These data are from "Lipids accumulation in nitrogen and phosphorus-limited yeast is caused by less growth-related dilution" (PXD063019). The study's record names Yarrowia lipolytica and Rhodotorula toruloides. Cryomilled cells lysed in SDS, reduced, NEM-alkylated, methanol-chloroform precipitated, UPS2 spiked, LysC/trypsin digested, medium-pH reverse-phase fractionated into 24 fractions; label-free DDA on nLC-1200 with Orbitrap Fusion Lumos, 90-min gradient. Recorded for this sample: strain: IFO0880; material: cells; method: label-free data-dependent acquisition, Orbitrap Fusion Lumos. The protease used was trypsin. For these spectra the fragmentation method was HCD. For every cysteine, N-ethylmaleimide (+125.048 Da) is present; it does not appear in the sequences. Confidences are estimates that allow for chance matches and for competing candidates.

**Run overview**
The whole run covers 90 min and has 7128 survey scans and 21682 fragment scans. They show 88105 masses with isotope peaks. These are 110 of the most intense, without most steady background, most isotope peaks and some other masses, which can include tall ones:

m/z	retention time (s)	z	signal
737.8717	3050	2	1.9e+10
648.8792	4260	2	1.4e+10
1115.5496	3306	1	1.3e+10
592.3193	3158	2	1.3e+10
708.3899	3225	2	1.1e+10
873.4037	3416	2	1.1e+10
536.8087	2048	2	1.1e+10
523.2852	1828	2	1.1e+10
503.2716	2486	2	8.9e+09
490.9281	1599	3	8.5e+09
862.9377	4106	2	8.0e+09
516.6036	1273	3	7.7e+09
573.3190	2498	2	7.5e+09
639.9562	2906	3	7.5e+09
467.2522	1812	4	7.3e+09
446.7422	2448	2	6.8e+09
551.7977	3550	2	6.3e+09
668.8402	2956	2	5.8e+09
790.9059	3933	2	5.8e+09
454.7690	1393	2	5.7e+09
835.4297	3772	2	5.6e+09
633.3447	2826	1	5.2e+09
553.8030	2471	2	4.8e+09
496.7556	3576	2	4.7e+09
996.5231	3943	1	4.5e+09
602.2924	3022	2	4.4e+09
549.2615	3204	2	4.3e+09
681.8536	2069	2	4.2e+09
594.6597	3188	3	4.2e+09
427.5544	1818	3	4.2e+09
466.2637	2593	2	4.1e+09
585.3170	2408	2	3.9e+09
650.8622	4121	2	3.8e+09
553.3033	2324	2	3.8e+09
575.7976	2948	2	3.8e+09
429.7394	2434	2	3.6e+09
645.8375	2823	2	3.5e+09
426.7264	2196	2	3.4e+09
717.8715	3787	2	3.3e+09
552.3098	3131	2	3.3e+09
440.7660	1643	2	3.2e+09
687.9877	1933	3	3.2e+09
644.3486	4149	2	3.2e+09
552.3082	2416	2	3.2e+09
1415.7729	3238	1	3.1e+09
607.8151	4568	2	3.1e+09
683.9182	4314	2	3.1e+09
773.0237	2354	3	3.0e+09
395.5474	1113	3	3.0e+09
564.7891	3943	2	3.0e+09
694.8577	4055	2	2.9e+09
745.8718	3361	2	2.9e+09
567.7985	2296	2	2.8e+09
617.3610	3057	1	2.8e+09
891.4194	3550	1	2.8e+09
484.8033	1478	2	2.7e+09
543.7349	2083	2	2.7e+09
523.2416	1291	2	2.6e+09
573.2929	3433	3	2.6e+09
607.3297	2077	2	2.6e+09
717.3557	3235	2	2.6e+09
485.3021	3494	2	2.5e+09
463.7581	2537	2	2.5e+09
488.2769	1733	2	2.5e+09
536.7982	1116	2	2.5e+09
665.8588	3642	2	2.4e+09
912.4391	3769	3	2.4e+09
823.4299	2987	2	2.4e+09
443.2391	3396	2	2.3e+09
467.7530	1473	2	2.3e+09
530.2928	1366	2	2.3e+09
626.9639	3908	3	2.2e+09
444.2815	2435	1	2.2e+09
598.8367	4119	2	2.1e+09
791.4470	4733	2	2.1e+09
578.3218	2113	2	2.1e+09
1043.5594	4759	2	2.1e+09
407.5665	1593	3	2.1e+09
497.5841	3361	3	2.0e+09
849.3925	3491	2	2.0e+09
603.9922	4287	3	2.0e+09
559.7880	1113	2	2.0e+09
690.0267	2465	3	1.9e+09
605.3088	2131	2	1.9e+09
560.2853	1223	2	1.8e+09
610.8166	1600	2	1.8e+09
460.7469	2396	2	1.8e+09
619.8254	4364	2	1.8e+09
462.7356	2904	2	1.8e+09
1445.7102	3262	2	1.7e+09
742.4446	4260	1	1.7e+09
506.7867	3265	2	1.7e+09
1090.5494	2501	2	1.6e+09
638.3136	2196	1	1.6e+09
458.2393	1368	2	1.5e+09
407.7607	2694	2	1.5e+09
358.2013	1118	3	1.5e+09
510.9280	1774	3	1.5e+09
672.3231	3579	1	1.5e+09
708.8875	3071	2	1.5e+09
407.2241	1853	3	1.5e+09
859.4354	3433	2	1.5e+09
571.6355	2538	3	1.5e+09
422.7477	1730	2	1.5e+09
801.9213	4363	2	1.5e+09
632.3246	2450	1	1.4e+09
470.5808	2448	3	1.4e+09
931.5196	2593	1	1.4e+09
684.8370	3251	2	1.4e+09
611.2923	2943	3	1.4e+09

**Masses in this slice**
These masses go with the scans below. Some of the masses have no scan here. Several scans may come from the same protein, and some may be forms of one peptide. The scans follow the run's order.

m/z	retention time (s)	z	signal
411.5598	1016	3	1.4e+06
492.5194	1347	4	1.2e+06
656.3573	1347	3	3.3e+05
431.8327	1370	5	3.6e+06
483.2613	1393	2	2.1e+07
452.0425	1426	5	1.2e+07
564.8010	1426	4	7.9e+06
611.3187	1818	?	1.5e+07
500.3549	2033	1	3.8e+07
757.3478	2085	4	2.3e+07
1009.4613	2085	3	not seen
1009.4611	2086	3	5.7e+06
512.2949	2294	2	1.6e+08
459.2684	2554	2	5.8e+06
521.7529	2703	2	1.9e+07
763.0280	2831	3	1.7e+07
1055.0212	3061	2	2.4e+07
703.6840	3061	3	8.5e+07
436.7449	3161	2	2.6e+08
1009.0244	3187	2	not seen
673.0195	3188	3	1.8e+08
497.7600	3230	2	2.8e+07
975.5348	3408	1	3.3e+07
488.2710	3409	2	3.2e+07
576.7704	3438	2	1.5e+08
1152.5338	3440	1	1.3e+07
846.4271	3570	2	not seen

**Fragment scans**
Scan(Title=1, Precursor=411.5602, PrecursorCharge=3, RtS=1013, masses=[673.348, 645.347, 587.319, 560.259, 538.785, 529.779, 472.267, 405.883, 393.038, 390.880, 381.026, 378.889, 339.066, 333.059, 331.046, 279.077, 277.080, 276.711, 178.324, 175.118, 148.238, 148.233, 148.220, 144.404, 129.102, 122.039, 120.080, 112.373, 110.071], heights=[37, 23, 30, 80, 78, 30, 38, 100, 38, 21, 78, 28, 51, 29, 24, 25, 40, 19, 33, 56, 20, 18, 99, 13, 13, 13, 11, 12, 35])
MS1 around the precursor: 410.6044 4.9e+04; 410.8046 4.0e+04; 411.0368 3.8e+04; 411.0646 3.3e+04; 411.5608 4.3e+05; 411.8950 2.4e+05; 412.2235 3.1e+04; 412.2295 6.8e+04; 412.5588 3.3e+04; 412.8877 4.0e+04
Identified fragments: nothing assigned
Ranking: no peptide assigned

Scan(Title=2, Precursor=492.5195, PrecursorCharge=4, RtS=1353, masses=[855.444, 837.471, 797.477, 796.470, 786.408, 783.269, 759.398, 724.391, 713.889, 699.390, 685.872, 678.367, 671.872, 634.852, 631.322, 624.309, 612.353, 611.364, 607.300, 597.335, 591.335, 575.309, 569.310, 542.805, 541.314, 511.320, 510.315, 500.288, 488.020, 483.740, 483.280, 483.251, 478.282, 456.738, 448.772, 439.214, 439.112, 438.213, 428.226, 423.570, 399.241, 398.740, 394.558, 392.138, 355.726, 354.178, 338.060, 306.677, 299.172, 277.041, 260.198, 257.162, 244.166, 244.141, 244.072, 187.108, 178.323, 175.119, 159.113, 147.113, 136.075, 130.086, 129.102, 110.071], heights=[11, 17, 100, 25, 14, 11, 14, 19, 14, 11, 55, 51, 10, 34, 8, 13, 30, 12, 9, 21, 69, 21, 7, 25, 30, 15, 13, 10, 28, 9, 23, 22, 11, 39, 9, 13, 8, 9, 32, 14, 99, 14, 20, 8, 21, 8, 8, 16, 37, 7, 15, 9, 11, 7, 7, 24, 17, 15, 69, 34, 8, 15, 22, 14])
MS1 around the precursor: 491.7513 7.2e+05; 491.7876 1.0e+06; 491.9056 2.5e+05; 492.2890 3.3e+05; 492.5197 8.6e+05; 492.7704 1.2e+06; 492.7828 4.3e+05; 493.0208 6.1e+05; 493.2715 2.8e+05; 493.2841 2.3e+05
Identified fragments: y1 147.113; y2 244.166; y5 500.288; y6 597.335; y6²⁺ 299.172; y10²⁺ 542.805; y11²⁺ 591.335; y11³⁺ 394.558; y12²⁺ 634.852; y12³⁺ 423.570; y13²⁺ 678.367; y14²⁺ 713.889; b2 244.141; b4 428.226; b5 541.314; b6 612.353; b6²⁺ 306.677; b7 699.390; b8 786.408; b13²⁺ 685.872; b17³⁺ 575.309; y1-H2O 129.102; y1-NH3 130.086; y5-NH3 483.251; parent-H2O⁴⁺ 488.020; internal PGQA 354.178; imm(H) 110.071
Ranking:
1. SRPSLASSPPRPHPGQAPK 0.99

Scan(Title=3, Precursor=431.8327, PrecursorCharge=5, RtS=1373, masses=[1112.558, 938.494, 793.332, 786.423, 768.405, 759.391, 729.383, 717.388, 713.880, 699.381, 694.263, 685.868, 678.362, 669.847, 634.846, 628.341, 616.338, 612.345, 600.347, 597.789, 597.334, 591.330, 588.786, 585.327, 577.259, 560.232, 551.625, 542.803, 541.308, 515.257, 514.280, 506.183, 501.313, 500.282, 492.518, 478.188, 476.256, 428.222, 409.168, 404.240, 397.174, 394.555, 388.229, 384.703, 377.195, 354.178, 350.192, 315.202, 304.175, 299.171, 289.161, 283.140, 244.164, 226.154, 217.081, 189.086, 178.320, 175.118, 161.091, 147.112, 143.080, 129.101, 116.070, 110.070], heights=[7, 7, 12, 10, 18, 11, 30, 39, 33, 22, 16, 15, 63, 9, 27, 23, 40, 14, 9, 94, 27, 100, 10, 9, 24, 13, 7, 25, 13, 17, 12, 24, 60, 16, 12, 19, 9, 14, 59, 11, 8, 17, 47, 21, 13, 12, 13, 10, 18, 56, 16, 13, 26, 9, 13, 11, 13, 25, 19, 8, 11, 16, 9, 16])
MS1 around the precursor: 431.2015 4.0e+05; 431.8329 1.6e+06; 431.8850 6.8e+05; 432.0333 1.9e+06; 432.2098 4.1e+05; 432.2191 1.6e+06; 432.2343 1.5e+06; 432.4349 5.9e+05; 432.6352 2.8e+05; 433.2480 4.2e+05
Compared with scan 2, the neutral mass is about 188.08 Da heavier. Shared peaks include that scan's y6, y6²⁺, y10²⁺, y11²⁺, y11³⁺, y12²⁺, y13²⁺ and y14²⁺. Shifted by that mass: that scan's b5 to 729.383 (b7 here).
Identified fragments: y1 147.112; y2 244.164; y3 315.202; y5 500.282; y6 597.334; y6²⁺ 299.171; y10²⁺ 542.803; y11²⁺ 591.330; y11³⁺ 394.555; y12²⁺ 634.846; y13²⁺ 678.362; y14²⁺ 713.880; y14³⁺ 476.256; b2 189.086; b7 729.383; y1-H2O 129.101; y2-H2O 226.154; y13-NH3²⁺ 669.847; a2 161.091; internal PGQ 283.140; internal PGQA 354.178; internal SSRP 428.222; internal PPRPH 585.327; imm(H) 110.070
Ranking:
1. TSSRPSLASSPPRPHPGQAPK 0.99

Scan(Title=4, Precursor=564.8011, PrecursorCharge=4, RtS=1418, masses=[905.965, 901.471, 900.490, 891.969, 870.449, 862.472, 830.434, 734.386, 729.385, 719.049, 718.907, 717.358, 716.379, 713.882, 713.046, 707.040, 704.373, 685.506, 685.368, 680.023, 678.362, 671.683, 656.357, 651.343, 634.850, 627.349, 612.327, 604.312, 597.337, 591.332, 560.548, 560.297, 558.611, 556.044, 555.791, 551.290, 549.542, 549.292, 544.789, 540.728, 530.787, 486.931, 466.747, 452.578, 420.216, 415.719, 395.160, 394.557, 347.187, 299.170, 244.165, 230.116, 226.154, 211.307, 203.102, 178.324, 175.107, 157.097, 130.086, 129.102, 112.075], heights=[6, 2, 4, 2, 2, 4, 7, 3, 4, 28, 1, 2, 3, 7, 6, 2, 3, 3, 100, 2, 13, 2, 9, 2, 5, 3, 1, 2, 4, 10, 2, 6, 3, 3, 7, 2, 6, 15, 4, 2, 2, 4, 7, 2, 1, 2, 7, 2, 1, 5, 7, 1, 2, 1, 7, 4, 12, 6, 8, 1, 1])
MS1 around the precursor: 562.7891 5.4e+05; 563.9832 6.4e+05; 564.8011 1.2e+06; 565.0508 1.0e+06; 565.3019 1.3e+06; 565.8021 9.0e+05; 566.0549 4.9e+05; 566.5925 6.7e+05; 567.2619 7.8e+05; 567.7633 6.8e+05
Relative to scan 3, the neutral mass is about 101.05 Da heavier. Recurring here: that scan's y2, y6, y6²⁺, y11²⁺, y11³⁺, y12²⁺, y13²⁺ and y14²⁺. Moved by the same mass: that scan's b7 to 830.434 (b8 here).
Identified fragments: y2 244.165; y6 597.337; y6²⁺ 299.170; y7 734.386; y11²⁺ 591.332; y11³⁺ 394.557; y12²⁺ 634.850; y13²⁺ 678.362; y13³⁺ 452.578; y14²⁺ 713.882; y17²⁺ 862.472; y18³⁺ 627.349; y19³⁺ 656.357; y20³⁺ 685.368; y21³⁺ 719.049; b2 203.102; b7 717.358; b8 830.434; b8²⁺ 415.719; b9 901.471; b20³⁺ 671.683; y1-H2O 129.102; y1-NH3 130.086; y2-H2O 226.154; b14-H2O²⁺ 704.373; b17-NH3²⁺ 870.449; a2 175.107; parent-H2O⁴⁺ 560.297; parent-NH3⁴⁺ 560.548
Ranking:
1. TTSSRPSLASSPPRPHPGQAPK 0.99

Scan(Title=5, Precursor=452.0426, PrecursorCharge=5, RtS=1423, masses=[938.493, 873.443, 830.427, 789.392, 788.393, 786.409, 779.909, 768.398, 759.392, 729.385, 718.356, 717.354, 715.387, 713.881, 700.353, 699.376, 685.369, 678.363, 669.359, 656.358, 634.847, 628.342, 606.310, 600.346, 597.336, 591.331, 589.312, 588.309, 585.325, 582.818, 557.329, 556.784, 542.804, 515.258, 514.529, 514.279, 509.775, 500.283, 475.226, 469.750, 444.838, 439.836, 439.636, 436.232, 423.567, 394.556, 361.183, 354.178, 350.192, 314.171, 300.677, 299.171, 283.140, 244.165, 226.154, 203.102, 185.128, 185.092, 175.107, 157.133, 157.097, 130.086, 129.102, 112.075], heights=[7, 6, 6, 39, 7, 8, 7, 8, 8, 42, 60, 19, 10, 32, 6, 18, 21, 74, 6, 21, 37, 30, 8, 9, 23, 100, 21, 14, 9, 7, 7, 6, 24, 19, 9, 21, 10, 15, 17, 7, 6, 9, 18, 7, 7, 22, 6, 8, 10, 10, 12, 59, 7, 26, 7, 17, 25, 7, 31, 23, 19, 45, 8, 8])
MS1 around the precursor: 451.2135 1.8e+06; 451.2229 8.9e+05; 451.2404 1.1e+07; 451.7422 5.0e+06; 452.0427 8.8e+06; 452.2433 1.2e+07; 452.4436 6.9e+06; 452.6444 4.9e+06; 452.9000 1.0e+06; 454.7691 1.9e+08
Same neutral mass as scan 4, in a different charge state and at about the same time. Shared peaks include scan 4's y6²⁺, y11²⁺, y11³⁺, y12²⁺, y13²⁺, y14²⁺, y19³⁺ and y20³⁺.
Identified fragments: y2 244.165; y5 500.283; y6 597.336; y6²⁺ 299.171; y10²⁺ 542.804; y11²⁺ 591.331; y11³⁺ 394.556; y12²⁺ 634.847; y12³⁺ 423.567; y13²⁺ 678.363; y14²⁺ 713.881; y19³⁺ 656.358; y20³⁺ 685.369; b2 203.102; b7 717.354; y1-H2O 129.102; y1-NH3 130.086; y2-H2O 226.154; y11-NH3²⁺ 582.818; y13-H2O²⁺ 669.359; b2-H2O 185.092; b5-H2O 515.258; a2 175.107; internal LA-CO 157.133; internal LA 185.128; internal PGQ 283.140; internal PGQA 354.178; internal PPRPH 585.325
Ranking:
1. TTSSRPSLASSPPRPHPGQAPK 0.99

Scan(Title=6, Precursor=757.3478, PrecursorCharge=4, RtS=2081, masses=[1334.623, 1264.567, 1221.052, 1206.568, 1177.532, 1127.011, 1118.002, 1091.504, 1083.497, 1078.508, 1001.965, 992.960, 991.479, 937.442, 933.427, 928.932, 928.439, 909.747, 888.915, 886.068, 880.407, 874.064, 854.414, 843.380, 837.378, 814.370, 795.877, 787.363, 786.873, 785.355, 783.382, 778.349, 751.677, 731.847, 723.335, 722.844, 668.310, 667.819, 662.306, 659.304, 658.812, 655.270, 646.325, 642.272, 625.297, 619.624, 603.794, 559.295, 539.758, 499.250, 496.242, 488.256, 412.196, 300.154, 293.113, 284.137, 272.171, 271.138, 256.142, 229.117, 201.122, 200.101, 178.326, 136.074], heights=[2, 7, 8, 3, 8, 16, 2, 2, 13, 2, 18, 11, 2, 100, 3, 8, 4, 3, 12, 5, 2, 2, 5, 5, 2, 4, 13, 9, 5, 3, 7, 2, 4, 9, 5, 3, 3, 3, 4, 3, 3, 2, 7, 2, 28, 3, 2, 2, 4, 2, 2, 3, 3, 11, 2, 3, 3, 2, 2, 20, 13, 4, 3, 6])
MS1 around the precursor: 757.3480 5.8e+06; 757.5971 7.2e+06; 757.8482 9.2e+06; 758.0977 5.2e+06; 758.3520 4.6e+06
Identified fragments: y6 488.256; y7 559.295; y8 646.325; y9 783.382; y10 854.414; y11 991.479; y11²⁺ 496.242; y12 1078.508; y12²⁺ 539.758; y13 1206.568; y13²⁺ 603.794; y14 1334.623; y14²⁺ 667.819; y15²⁺ 731.847; y16²⁺ 795.877; y17²⁺ 888.915; y18²⁺ 937.442; y18³⁺ 625.297; y19²⁺ 1001.965; y19³⁺ 668.310; y20²⁺ 1083.497; y21²⁺ 1127.011; y21³⁺ 751.677; y22²⁺ 1177.532; y22³⁺ 785.355; y23²⁺ 1221.052; y23³⁺ 814.370; y24²⁺ 1264.567; y24³⁺ 843.380; y26³⁺ 886.068; y27³⁺ 909.747; y28³⁺ 933.427; b2 229.117; b3 300.154; b6 499.250; y14-H2O²⁺ 658.812; y14-NH3²⁺ 659.304; y15-H2O²⁺ 722.844; y15-NH3²⁺ 723.335; y16-H2O²⁺ 786.873; y16-NH3²⁺ 787.363; y17-NH3²⁺ 880.407; y18-H2O²⁺ 928.439; y18-NH3²⁺ 928.932; y19-H2O²⁺ 992.960; y21-H2O²⁺ 1118.002; a2 201.122; internal AAG 200.101; internal PW-CO 256.142; internal AAGA 271.138; internal PW 284.137; internal YE 293.113; internal PWQ 412.196; imm(Y) 136.074
Ranking:
1. VEAAGASSTSYEPWQQQQSHAHSAGGAAGR 0.99

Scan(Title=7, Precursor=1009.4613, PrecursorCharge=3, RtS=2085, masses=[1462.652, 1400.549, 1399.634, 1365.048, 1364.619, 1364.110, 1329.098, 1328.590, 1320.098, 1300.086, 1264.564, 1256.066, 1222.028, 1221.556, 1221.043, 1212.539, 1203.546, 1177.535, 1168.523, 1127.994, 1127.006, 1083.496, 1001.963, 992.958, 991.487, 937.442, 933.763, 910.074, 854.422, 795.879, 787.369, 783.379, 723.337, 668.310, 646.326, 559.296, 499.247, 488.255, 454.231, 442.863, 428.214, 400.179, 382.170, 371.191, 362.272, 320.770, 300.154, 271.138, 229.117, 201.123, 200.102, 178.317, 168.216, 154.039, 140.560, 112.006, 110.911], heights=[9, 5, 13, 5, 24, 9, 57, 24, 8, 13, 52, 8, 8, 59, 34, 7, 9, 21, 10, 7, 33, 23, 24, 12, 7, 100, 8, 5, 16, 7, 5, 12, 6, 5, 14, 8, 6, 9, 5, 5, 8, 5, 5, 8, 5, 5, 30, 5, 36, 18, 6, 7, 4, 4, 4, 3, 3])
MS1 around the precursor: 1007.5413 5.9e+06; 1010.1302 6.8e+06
Same neutral mass as scan 6, in a different charge state and at about the same time. The peaks in common include that scan's y16²⁺, y18²⁺, y19²⁺, y20²⁺, y21²⁺, y22²⁺, y23²⁺ and y24²⁺.
Identified fragments: y6 488.255; y7 559.296; y8 646.326; y9 783.379; y10 854.422; y11 991.487; y16²⁺ 795.879; y18²⁺ 937.442; y19²⁺ 1001.963; y20²⁺ 1083.496; y21²⁺ 1127.006; y22²⁺ 1177.535; y23²⁺ 1221.043; y24²⁺ 1264.564; y25²⁺ 1300.086; y26²⁺ 1328.590; y27²⁺ 1364.110; y28²⁺ 1399.634; b2 229.117; b3 300.154; b4 371.191; b5 428.214; b6 499.247; y15-NH3²⁺ 723.337; y16-NH3²⁺ 787.369; y19-H2O²⁺ 992.958; y22-H2O²⁺ 1168.523; y23-NH3²⁺ 1212.539; y24-NH3²⁺ 1256.066; y26-NH3²⁺ 1320.098; a2 201.123; internal AAG 200.102; internal AAGA 271.138; internal PWQQQ 668.310; y26²⁺ 13C 1329.098; y27²⁺ 13C 1364.619
Ranking:
1. VEAAGASSTSYEPWQQQQSHAHSAGGAAGR 0.99

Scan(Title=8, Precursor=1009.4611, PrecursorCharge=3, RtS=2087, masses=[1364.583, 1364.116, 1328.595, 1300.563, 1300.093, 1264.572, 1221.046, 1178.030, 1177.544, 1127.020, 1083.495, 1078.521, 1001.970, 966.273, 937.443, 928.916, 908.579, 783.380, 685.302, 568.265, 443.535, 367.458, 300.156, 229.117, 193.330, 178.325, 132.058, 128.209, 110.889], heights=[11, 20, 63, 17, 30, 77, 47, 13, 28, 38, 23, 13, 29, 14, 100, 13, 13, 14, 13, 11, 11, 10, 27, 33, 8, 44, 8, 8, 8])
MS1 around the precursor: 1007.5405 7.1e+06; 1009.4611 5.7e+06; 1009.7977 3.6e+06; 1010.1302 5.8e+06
Same precursor as scan 7 and at about the same time. Shared peaks include scan 7's y20²⁺, y21²⁺, y22²⁺, y23²⁺, y24²⁺, y25²⁺, y26²⁺ and y27²⁺.
Identified fragments: y9 783.380; y12 1078.521; y18²⁺ 937.443; y19²⁺ 1001.970; y20²⁺ 1083.495; y21²⁺ 1127.020; y22²⁺ 1177.544; y23²⁺ 1221.046; y24²⁺ 1264.572; y25²⁺ 1300.093; y26²⁺ 1328.595; y27²⁺ 1364.116; b2 229.117; b3 300.156; y18-NH3²⁺ 928.916; b7-H2O 568.265
Ranking:
1. VEAAGASSTSYEPWQQQQSHAHSAGGAAGR 0.90

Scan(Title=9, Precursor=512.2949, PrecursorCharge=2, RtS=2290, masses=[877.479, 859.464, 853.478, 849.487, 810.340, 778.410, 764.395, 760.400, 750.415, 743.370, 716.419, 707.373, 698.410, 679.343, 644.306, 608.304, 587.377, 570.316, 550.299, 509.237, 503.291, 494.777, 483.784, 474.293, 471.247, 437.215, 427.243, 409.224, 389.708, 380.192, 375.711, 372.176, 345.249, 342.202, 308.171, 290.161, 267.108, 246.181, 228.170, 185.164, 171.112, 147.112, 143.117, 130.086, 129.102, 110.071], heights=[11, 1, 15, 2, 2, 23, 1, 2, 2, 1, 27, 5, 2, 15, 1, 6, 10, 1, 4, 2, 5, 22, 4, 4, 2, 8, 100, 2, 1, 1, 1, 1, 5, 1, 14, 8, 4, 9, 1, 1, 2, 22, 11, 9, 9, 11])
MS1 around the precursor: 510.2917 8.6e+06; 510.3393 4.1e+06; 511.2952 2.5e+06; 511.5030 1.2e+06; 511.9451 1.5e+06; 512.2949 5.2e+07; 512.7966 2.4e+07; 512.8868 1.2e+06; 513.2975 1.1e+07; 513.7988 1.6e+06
Identified fragments: y1 147.112; y2 246.181; y3 345.249; y4 474.293; y5 587.377; y6 716.419; y7 853.478; y7²⁺ 427.243; y8²⁺ 483.784; b2 171.112; b3 308.171; b4 437.215; b5 550.299; b6 679.343; b7 778.410; b7²⁺ 389.708; b8 877.479; y1-H2O 129.102; y1-NH3 130.086; y2-H2O 228.170; y6-H2O 698.410; b3-H2O 290.161; b7-H2O 760.400; b8-H2O 859.464; a2 143.117; a7 750.415; a8 849.487; parent-H2O²⁺ 503.291; internal HE 267.108; internal LEV 342.202; internal ELE 372.176; internal LHE 380.192; internal ELEV 471.247; internal HELE 509.237; imm(H) 110.071
Ranking:
1. GLHELEVVK 0.99

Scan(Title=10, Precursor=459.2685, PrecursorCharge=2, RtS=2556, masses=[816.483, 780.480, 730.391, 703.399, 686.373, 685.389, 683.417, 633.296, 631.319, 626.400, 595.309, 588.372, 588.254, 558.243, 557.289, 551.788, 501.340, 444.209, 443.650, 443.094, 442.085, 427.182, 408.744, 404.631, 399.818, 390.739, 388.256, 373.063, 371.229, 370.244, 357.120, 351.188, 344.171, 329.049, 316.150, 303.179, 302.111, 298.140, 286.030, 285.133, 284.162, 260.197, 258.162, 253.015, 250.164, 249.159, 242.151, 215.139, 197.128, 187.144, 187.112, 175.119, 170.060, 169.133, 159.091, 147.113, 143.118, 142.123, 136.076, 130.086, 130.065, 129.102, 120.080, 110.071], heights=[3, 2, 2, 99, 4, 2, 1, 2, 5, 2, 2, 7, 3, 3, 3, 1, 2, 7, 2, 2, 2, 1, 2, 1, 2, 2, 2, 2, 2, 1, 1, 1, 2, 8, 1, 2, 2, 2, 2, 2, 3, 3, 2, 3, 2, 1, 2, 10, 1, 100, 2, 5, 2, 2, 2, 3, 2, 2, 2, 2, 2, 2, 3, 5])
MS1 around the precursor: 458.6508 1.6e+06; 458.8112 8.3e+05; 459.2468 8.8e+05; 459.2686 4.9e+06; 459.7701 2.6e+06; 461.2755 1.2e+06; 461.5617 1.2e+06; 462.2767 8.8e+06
Identified fragments: y1 147.113; y2 260.197; y3 388.256; y4 501.340; y5 588.372; y6 703.399; y7 816.483; y7²⁺ 408.744; b2 215.139; y1-H2O 129.102; y1-NH3 130.086; y3-H2O 370.244; y3-NH3 371.229; y6-H2O 685.389; y6-NH3 686.373; b2-H2O 197.128; a2 187.144; internal LQ 242.151; internal IDS-H2O 298.140; internal IDS 316.150; internal DSLQ 444.209
Ranking:
1. TIDSLQLK 0.99

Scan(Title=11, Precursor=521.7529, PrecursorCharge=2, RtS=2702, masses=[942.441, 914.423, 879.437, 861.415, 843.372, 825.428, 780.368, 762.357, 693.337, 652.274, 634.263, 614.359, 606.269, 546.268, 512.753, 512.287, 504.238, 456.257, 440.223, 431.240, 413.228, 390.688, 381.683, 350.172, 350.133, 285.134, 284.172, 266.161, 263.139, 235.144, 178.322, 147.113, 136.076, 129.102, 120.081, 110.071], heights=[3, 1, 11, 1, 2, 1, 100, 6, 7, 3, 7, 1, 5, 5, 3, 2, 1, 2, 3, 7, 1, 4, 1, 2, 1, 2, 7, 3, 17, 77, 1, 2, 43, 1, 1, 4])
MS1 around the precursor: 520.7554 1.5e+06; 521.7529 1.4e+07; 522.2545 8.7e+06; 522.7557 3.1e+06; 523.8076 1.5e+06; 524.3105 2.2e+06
Identified fragments: y1 147.113; y2 284.172; y3 431.240; y4 546.268; y5 693.337; y6 780.368; y6²⁺ 390.688; y7 879.437; y7²⁺ 440.223; b2 263.139; b3 350.172; y1-H2O 129.102; y2-H2O 266.161; y3-H2O 413.228; y6-H2O 762.357; y6-H2O²⁺ 381.683; a2 235.144; parent-H2O²⁺ 512.753; internal FH 285.134; internal SFD 350.133; imm(H) 110.071; imm(F) 120.081; imm(Y) 136.076
Ranking:
1. YVSFDFHK 0.99

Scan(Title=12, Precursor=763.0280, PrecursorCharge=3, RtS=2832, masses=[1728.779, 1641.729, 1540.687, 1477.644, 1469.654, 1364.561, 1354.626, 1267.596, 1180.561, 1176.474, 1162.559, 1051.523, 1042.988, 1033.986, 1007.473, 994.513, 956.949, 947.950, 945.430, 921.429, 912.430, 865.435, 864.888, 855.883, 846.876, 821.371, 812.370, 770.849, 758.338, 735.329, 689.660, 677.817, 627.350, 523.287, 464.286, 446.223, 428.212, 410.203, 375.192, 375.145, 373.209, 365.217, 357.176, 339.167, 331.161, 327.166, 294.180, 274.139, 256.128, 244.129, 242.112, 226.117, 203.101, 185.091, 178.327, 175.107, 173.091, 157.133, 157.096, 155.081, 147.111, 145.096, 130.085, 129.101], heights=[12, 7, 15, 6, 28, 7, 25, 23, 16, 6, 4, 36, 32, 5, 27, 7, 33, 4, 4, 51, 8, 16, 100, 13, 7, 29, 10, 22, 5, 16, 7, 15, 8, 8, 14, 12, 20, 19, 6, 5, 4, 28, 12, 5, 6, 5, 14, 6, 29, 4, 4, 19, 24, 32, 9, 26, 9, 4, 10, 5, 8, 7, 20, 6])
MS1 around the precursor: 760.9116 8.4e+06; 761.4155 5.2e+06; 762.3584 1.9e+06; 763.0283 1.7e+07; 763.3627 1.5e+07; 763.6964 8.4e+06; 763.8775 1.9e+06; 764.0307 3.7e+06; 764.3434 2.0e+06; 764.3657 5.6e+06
Identified fragments: y1 147.111; y2 294.180; y3 365.217; y4 464.286; y5 627.350; y9 1051.523; y10 1180.561; y11 1267.596; y12 1354.626; y12²⁺ 677.817; y13 1469.654; y13²⁺ 735.329; y14 1540.687; y14²⁺ 770.849; y15 1641.729; y15²⁺ 821.371; y16 1728.779; y16²⁺ 864.888; y17²⁺ 921.429; y18²⁺ 956.949; y19²⁺ 1007.473; y20²⁺ 1042.988; b2 203.101; b3 274.139; b5 446.223; y1-H2O 129.101; y1-NH3 130.085; y10-H2O 1162.559; y15-H2O²⁺ 812.370; y16-H2O²⁺ 855.883; y17-H2O²⁺ 912.430; y18-H2O²⁺ 947.950; y20-H2O²⁺ 1033.986; b2-H2O 185.091; b3-H2O 256.128; b4-H2O 357.176; b5-H2O 428.212; a2 175.107; internal TA-CO 145.096; internal TA-H2O 155.081; internal TA 173.091; internal ATA-H2O 226.117; internal ATA 244.129; internal TAIS 373.209
Ranking:
1. TTATAISTADSSEGETHYVAFK 0.99

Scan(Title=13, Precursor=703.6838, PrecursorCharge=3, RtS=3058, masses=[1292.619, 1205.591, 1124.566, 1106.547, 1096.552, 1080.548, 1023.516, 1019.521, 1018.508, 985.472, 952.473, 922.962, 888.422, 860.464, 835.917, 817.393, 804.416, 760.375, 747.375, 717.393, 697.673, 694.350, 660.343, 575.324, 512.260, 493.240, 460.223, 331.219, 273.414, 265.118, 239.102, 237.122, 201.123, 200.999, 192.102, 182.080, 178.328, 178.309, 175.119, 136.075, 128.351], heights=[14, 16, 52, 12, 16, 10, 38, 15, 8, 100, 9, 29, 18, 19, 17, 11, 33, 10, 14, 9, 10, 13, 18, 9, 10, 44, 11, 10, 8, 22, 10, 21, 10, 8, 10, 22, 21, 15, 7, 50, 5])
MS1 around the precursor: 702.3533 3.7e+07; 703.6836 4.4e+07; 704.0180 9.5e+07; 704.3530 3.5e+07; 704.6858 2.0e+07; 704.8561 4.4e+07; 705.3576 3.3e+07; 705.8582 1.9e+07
Identified fragments: y1 182.080; y2 239.102; y7 760.375; y8 817.393; y9 888.422; y10 985.472; y10²⁺ 493.240; y18²⁺ 922.962; b2 265.118; b8 952.473; b9 1023.516; b9²⁺ 512.260; b10 1124.566; b16²⁺ 835.917; b10-H2O 1106.547; a2 237.122; parent-H2O³⁺ 697.673; internal LS 201.123; imm(Y) 136.075
Ranking:
1. YTLSRPYAATPAGPHSLSGY 0.99

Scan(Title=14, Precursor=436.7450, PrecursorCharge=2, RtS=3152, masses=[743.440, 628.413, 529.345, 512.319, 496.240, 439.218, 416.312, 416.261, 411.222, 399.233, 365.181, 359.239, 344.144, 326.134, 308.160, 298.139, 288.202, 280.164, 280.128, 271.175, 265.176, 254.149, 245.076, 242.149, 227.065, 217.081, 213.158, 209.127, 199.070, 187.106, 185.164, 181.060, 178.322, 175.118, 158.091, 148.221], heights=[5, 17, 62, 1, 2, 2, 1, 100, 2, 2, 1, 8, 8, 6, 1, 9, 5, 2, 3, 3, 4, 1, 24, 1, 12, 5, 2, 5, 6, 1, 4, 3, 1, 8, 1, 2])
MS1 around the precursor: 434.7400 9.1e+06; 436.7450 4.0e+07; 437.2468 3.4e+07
Identified fragments: y1 175.118; y2 288.202; y3 359.239; y4 416.261; y5 529.345; y5²⁺ 265.176; y6 628.413; y7 743.440; b2 245.076; b3 344.144; y1-NH3 158.091; y2-NH3 271.175; y4-NH3 399.233; y5-NH3 512.319; b2-H2O 227.065; b3-H2O 326.134; b4-H2O 439.218; b5-H2O 496.240; a2 217.081; internal VL-CO 185.164; internal VL 213.158; internal LGA 242.149
Ranking:
1. EDVLGALR 0.99

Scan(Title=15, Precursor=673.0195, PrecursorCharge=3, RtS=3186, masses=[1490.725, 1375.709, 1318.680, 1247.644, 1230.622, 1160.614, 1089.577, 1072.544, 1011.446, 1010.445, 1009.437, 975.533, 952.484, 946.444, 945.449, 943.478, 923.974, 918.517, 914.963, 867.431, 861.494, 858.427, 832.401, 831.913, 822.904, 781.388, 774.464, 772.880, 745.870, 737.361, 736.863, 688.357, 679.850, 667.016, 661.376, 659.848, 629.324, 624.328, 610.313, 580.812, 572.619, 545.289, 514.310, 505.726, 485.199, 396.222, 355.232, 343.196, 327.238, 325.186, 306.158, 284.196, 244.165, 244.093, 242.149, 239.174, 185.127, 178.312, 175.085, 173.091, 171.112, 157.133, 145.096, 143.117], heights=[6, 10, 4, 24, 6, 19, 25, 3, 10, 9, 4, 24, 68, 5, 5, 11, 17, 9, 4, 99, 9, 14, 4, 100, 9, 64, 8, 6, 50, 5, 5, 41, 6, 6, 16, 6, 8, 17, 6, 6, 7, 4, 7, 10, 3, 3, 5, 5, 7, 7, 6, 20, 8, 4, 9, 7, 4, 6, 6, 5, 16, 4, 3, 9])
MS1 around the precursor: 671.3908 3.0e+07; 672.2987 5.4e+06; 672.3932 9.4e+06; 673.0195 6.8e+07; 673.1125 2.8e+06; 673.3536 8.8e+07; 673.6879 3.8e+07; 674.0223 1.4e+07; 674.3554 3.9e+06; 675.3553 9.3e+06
Identified fragments: y2 244.165; y4 514.310; y5 661.376; y6 774.464; y7 861.494; y8 918.517; y9 975.533; y10 1089.577; y10²⁺ 545.289; y11 1160.614; y11²⁺ 580.812; y12 1247.644; y12²⁺ 624.328; y13 1318.680; y13²⁺ 659.848; y14 1375.709; y14²⁺ 688.357; y15 1490.725; y15²⁺ 745.870; y16²⁺ 781.388; y17²⁺ 831.913; y18²⁺ 867.431; y19²⁺ 923.974; y20²⁺ 952.484; b2 171.112; b3 284.196; b4 355.232; y10-NH3 1072.544; y12-NH3 1230.622; y14-NH3²⁺ 679.850; y15-H2O²⁺ 736.863; y15-NH3²⁺ 737.361; y16-NH3²⁺ 772.880; y17-H2O²⁺ 822.904; y18-H2O²⁺ 858.427; y19-H2O²⁺ 914.963; y20-H2O²⁺ 943.478; a2 143.117; a4 327.238; parent-H2O³⁺ 667.016; internal AT-CO 145.096; internal LA-CO 157.133; internal AT 173.091; internal LA 185.127; internal GLA 242.149; internal ADG 244.093; internal GLAT 343.196
Ranking:
1. IGLATADGASANGGSLFNRPK 0.99

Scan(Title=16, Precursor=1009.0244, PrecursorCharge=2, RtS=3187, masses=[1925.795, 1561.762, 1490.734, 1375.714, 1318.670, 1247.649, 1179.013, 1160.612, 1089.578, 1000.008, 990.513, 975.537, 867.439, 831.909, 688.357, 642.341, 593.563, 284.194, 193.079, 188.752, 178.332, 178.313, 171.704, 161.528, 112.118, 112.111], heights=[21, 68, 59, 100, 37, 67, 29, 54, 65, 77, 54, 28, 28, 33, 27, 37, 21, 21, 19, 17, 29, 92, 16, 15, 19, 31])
Same neutral mass as scan 15, in a different charge state and at about the same time. Recurring here: scan 15's y11, y12, y13, y14, y14²⁺, y15, y17²⁺ and y18²⁺.
Identified fragments: y9 975.537; y10 1089.578; y11 1160.612; y12 1247.649; y13 1318.670; y14 1375.714; y14²⁺ 688.357; y15 1490.734; y16 1561.762; y17²⁺ 831.909; y18²⁺ 867.439; b3 284.194; b7 642.341; parent-H2O²⁺ 1000.008
Ranking:
1. IGLATADGASANGGSLFNRPK 0.99

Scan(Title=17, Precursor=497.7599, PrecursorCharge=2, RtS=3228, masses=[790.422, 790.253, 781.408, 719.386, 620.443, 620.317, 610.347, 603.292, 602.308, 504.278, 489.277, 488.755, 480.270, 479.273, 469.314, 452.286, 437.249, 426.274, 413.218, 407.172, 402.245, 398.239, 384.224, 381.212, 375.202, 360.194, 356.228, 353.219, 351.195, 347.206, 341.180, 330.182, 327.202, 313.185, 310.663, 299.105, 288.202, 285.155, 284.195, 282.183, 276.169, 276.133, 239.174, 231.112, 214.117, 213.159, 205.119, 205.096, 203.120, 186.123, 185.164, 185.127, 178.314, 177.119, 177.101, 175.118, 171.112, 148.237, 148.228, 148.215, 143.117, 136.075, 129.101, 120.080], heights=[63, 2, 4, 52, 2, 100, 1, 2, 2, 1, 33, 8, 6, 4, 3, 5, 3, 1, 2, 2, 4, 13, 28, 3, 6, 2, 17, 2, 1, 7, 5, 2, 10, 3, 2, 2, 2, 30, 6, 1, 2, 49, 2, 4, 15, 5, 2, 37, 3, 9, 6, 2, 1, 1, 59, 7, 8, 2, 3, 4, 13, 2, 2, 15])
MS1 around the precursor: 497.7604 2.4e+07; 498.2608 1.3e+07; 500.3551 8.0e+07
Identified fragments: y1 175.118; y2 288.202; y3 402.245; y4 489.277; y5 620.317; y5²⁺ 310.663; y6 719.386; y6²⁺ 360.194; y7 790.422; b2 205.096; b3 276.133; b4 375.202; y5-H2O 602.308; y5-NH3 603.292; y6-H2O²⁺ 351.195; a2 177.101; a4 347.206; parent-H2O²⁺ 488.755; internal AV-CO 143.117; internal AV 171.112; imm(F) 120.080
Ranking:
1. GFAVMSNLR 0.99

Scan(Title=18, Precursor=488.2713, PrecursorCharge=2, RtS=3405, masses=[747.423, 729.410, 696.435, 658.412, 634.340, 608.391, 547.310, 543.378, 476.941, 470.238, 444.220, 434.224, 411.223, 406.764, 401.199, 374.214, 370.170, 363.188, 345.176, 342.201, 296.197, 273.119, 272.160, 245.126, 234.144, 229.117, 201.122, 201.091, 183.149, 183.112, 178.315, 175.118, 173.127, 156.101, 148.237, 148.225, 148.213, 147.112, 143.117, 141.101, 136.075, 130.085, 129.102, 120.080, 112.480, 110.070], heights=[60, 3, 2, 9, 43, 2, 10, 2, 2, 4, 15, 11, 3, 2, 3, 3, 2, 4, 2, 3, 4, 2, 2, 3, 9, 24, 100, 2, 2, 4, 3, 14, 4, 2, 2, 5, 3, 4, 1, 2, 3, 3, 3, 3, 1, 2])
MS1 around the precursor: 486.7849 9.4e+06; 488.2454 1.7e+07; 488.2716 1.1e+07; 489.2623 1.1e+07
Identified fragments: y1 147.112; y2 234.144; y3 363.188; y4 434.224; y5 547.310; y6 634.340; y7 747.423; y7²⁺ 374.214; b2 229.117; b3 342.201; y1-H2O 129.102; y1-NH3 130.085; y3-H2O 345.176; y7-H2O 729.410; b4-H2O 411.223; a2 201.122; internal SLA 272.160; internal SLAE 401.199
Ranking:
1. DIISLAESK 0.99

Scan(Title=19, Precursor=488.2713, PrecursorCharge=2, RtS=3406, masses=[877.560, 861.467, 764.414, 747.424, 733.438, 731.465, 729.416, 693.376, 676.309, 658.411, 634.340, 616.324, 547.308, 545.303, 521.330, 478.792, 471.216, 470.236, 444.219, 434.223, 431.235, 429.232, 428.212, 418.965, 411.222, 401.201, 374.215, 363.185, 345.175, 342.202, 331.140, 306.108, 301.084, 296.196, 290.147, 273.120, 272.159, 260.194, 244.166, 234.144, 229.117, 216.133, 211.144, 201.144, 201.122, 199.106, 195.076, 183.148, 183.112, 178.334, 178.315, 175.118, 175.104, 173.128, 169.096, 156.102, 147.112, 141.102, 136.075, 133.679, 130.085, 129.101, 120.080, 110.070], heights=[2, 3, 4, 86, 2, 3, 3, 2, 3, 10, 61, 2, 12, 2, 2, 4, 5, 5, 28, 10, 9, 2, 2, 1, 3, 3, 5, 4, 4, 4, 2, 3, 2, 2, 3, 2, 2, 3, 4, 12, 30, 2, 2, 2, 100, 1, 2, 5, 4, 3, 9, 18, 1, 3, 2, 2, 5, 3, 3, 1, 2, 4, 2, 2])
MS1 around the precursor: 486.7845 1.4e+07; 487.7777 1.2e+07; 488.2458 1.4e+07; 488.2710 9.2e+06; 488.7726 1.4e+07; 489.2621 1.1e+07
Same precursor as scan 18 and at about the same time. Recurring here: scan 18's y1, y2, y3, y4, y5, y6, y7 and y7²⁺.
Identified fragments: y1 147.112; y2 234.144; y3 363.185; y4 434.223; y5 547.308; y6 634.340; y7 747.424; y7²⁺ 374.215; b2 229.117; b3 342.202; b4 429.232; y1-H2O 129.101; y1-NH3 130.085; y2-H2O 216.133; y3-H2O 345.175; y6-H2O 616.324; y7-H2O 729.416; b4-H2O 411.222; a2 201.122; internal SLA 272.159; internal SLAE 401.201
Ranking:
1. DIISLAESK 0.99

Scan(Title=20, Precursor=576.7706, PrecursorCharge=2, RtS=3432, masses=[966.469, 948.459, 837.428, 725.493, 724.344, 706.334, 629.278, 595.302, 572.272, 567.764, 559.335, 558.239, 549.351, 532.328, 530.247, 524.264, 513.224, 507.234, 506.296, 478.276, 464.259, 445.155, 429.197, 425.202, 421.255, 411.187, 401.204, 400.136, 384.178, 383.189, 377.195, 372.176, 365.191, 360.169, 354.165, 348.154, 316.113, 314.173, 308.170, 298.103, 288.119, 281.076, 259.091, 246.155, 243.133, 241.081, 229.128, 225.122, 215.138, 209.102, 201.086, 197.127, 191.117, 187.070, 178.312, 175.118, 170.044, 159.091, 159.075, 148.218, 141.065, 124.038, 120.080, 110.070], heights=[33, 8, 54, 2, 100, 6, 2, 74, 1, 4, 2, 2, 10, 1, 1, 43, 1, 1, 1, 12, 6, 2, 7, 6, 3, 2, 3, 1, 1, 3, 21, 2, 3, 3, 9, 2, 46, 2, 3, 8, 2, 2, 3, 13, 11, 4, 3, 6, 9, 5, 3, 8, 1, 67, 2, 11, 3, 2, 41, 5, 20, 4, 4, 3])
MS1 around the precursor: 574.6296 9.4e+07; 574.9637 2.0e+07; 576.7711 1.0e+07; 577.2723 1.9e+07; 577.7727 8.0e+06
Identified fragments: y1 175.118; y2 246.155; y3 377.195; y4 524.264; y5 595.302; y6 724.344; y7 837.428; y8 966.469; b2 187.070; b3 316.113; b4 429.197; b5 558.239; b6 629.278; y2-NH3 229.128; y3-NH3 360.169; y4-NH3 507.234; y6-H2O 706.334; y6-NH3²⁺ 354.165; y8-H2O 948.459; b3-H2O 298.103; b4-H2O 411.187; a2 159.075; a3 288.119; a4 401.204; a5 530.247; parent-H2O²⁺ 567.764; internal EA 201.086; internal EL-CO 215.138; internal EL-H2O 225.122; internal EE-H2O 241.081; internal EL 243.133; internal EE 259.091; internal LEA 314.173; internal EAF 348.154; internal EEL 372.176; imm(F) 120.080
Ranking:
1. GEELEAFMAR 0.99

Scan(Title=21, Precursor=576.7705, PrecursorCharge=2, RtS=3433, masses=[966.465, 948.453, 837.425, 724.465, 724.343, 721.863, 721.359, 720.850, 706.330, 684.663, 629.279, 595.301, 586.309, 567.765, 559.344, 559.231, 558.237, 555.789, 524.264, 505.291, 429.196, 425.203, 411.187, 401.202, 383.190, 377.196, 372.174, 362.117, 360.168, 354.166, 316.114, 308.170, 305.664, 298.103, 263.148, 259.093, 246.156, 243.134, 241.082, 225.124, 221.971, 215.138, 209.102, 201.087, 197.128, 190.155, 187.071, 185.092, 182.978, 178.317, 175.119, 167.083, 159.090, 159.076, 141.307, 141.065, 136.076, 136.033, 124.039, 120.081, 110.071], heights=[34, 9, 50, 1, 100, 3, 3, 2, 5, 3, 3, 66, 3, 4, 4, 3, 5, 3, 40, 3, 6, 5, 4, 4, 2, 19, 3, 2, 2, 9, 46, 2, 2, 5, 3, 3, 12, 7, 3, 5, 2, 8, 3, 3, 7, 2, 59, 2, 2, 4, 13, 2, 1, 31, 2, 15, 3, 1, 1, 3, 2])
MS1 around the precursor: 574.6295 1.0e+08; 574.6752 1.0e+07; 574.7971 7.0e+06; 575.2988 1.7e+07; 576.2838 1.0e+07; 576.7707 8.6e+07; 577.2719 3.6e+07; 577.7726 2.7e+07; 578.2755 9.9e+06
Same precursor as scan 20 and at about the same time. Recurring here: scan 20's y1, y2, y3, y4, y5, y6, y7 and y8.
Identified fragments: y1 175.119; y2 246.156; y3 377.196; y4 524.264; y5 595.301; y6 724.343; y7 837.425; y8 966.465; b2 187.071; b3 316.114; b4 429.196; b5 558.237; b6 629.279; y3-NH3 360.168; y6-H2O 706.330; y6-NH3²⁺ 354.166; y8-H2O 948.453; b3-H2O 298.103; b4-H2O 411.187; a2 159.076; a4 401.202; parent-H2O²⁺ 567.765; internal EA 201.087; internal EL-CO 215.138; internal EL-H2O 225.124; internal EE-H2O 241.082; internal EL 243.134; internal EE 259.093; internal EEL 372.174; imm(F) 120.081
Ranking:
1. GEELEAFMAR 0.99

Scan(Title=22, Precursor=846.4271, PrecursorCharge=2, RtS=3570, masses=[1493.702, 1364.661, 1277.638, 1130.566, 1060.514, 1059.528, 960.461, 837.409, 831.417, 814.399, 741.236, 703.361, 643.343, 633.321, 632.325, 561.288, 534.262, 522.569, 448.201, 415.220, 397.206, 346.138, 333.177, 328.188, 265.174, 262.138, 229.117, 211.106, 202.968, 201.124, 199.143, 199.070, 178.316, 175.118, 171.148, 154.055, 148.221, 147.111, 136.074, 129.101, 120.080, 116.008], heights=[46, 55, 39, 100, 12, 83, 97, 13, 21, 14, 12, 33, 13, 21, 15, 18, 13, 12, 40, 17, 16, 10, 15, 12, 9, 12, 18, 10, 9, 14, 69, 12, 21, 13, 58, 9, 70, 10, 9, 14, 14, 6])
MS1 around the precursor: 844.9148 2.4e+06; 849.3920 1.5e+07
Identified fragments: y1 147.111; y2 262.138; y3 333.177; y4 448.201; y5 561.288; y6 632.325; y7 703.361; y8 831.417; y9 960.461; y10 1059.528; y11 1130.566; y12 1277.638; y13 1364.661; y14 1493.702; b2 199.143; b3 328.188; b4 415.220; b6 633.321; b10 1060.514; y1-H2O 129.101; y8-NH3 814.399; b4-H2O 397.206; a2 171.148; parent-H2O²⁺ 837.409; internal VE-CO 201.124; internal VE-H2O 211.106; internal VE 229.117; imm(F) 120.080
Ranking:
1. VVESFAVQ(+0.98)QAAIDADK 0.98

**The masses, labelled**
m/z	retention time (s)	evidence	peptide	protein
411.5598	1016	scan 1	unknown	-
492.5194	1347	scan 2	SRPSLASSPPRPHPGQAPK	HotDog domain-containing protein (A0A0K3CM91)
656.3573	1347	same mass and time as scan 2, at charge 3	SRPSLASSPPRPHPGQAPK	HotDog domain-containing protein (A0A0K3CM91)
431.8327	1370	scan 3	TSSRPSLASSPPRPHPGQAPK	HotDog domain-containing protein (A0A0K3CM91)
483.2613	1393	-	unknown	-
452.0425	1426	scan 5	TTSSRPSLASSPPRPHPGQAPK	HotDog domain-containing protein (A0A0K3CM91)
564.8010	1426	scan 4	TTSSRPSLASSPPRPHPGQAPK	HotDog domain-containing protein (A0A0K3CM91)
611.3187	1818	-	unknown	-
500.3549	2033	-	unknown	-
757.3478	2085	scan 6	VEAAGASSTSYEPWQQQQSHAHSAGGAAGR	BY PROTMAP: gi|472588557|gb|EMS26029.1| zinc finger, C2H2-type domain containing protein [Rhodosporidium toruloides NP11] gi|647396346|emb|CDR38444.1| RHTO0S03e09582g1_1 [Rhodosporidium toruloides] (A0A0K3C7Z4)
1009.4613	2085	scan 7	VEAAGASSTSYEPWQQQQSHAHSAGGAAGR	BY PROTMAP: gi|472588557|gb|EMS26029.1| zinc finger, C2H2-type domain containing protein [Rhodosporidium toruloides NP11] gi|647396346|emb|CDR38444.1| RHTO0S03e09582g1_1 [Rhodosporidium toruloides] (A0A0K3C7Z4)
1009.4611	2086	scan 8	VEAAGASSTSYEPWQQQQSHAHSAGGAAGR	BY PROTMAP: gi|472588557|gb|EMS26029.1| zinc finger, C2H2-type domain containing protein [Rhodosporidium toruloides NP11] gi|647396346|emb|CDR38444.1| RHTO0S03e09582g1_1 [Rhodosporidium toruloides] (A0A0K3C7Z4)
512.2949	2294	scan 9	GLHELEVVK	HotDog domain-containing protein (A0A0K3CM91)
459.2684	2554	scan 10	TIDSLQLK	Nuclear segregation protein Bfr1 (A0A0K3CM39)
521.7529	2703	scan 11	YVSFDFHK	SacI homology domain-domain containing protein (A0A0K3CHX6)
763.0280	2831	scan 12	TTATAISTADSSEGETHYVAFK	SacI homology domain-domain containing protein (A0A0K3CHX6)
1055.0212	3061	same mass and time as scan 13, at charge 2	YTLSRPYAATPAGPHSLSGY	HotDog domain-containing protein (A0A0K3CM91)
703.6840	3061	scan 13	YTLSRPYAATPAGPHSLSGY	HotDog domain-containing protein (A0A0K3CM91)
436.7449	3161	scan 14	EDVLGALR	Phosphatase PHOSPHO-type (A0A2T0AEN9)
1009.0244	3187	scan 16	IGLATADGASANGGSLFNRPK	Nuclear segregation protein Bfr1 (A0A0K3CM39)
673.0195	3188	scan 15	IGLATADGASANGGSLFNRPK	Nuclear segregation protein Bfr1 (A0A0K3CM39)
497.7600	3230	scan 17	GFAVMSNLR	BY PROTMAP: gi|472588557|gb|EMS26029.1| zinc finger, C2H2-type domain containing protein [Rhodosporidium toruloides NP11] gi|647396346|emb|CDR38444.1| RHTO0S03e09582g1_1 [Rhodosporidium toruloides] (A0A0K3C7Z4)
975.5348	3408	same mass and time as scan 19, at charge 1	DIISLAESK	SacI homology domain-domain containing protein (A0A0K3CHX6)
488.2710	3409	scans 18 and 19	DIISLAESK	SacI homology domain-domain containing protein (A0A0K3CHX6)
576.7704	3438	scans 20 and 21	GEELEAFMAR	Phosphatase PHOSPHO-type (A0A2T0AEN9)
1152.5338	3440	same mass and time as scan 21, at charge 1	GEELEAFMAR	Phosphatase PHOSPHO-type (A0A2T0AEN9)
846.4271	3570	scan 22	VVESFAVQ(+0.98)QAAIDADK	Nuclear segregation protein Bfr1 (A0A0K3CM39)

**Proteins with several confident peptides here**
- Scans 2, 3, 4, 5, 9 and 13: 5 peptides of HotDog domain-containing protein (FGENESH: predicted gene_10.288, A0A0K3CM91). These scans cover residues 29-50, 110-118 and 167-186 of its 325 residues.
- Scans 6, 7, 8 and 17: 2 peptides of BY PROTMAP: gi|472588557|gb|EMS26029.1| zinc finger, C2H2-type domain containing protein [Rhodosporidium toruloides NP11] gi|647396346|emb|CDR38444.1| RHTO0S03e09582g1_1 [Rhodosporidium toruloides] (FGENESH: predicted gene_1.476, A0A0K3C7Z4). These scans cover residues 52-81 and 371-379 of its 467 residues.
- Scans 10, 15, 16 and 22: 3 peptides of Nuclear segregation protein Bfr1 (FGENESH: predicted gene_11.119, A0A0K3CM39). These scans cover residues 196-211, 350-370 and 463-470 of its 560 residues.
- Scans 11, 12, 18 and 19: 3 peptides of SacI homology domain-domain containing protein (FGENESH: predicted gene_7.346, A0A0K3CHX6). These scans cover residues 535-542, 880-901 and 966-974 of its 993 residues.
- Scans 14, 20 and 21: 2 peptides of Phosphatase PHOSPHO-type (AAT19DRAFT_13492, A0A2T0AEN9). These scans cover residues 67-74 and 165-174 of its 250 residues.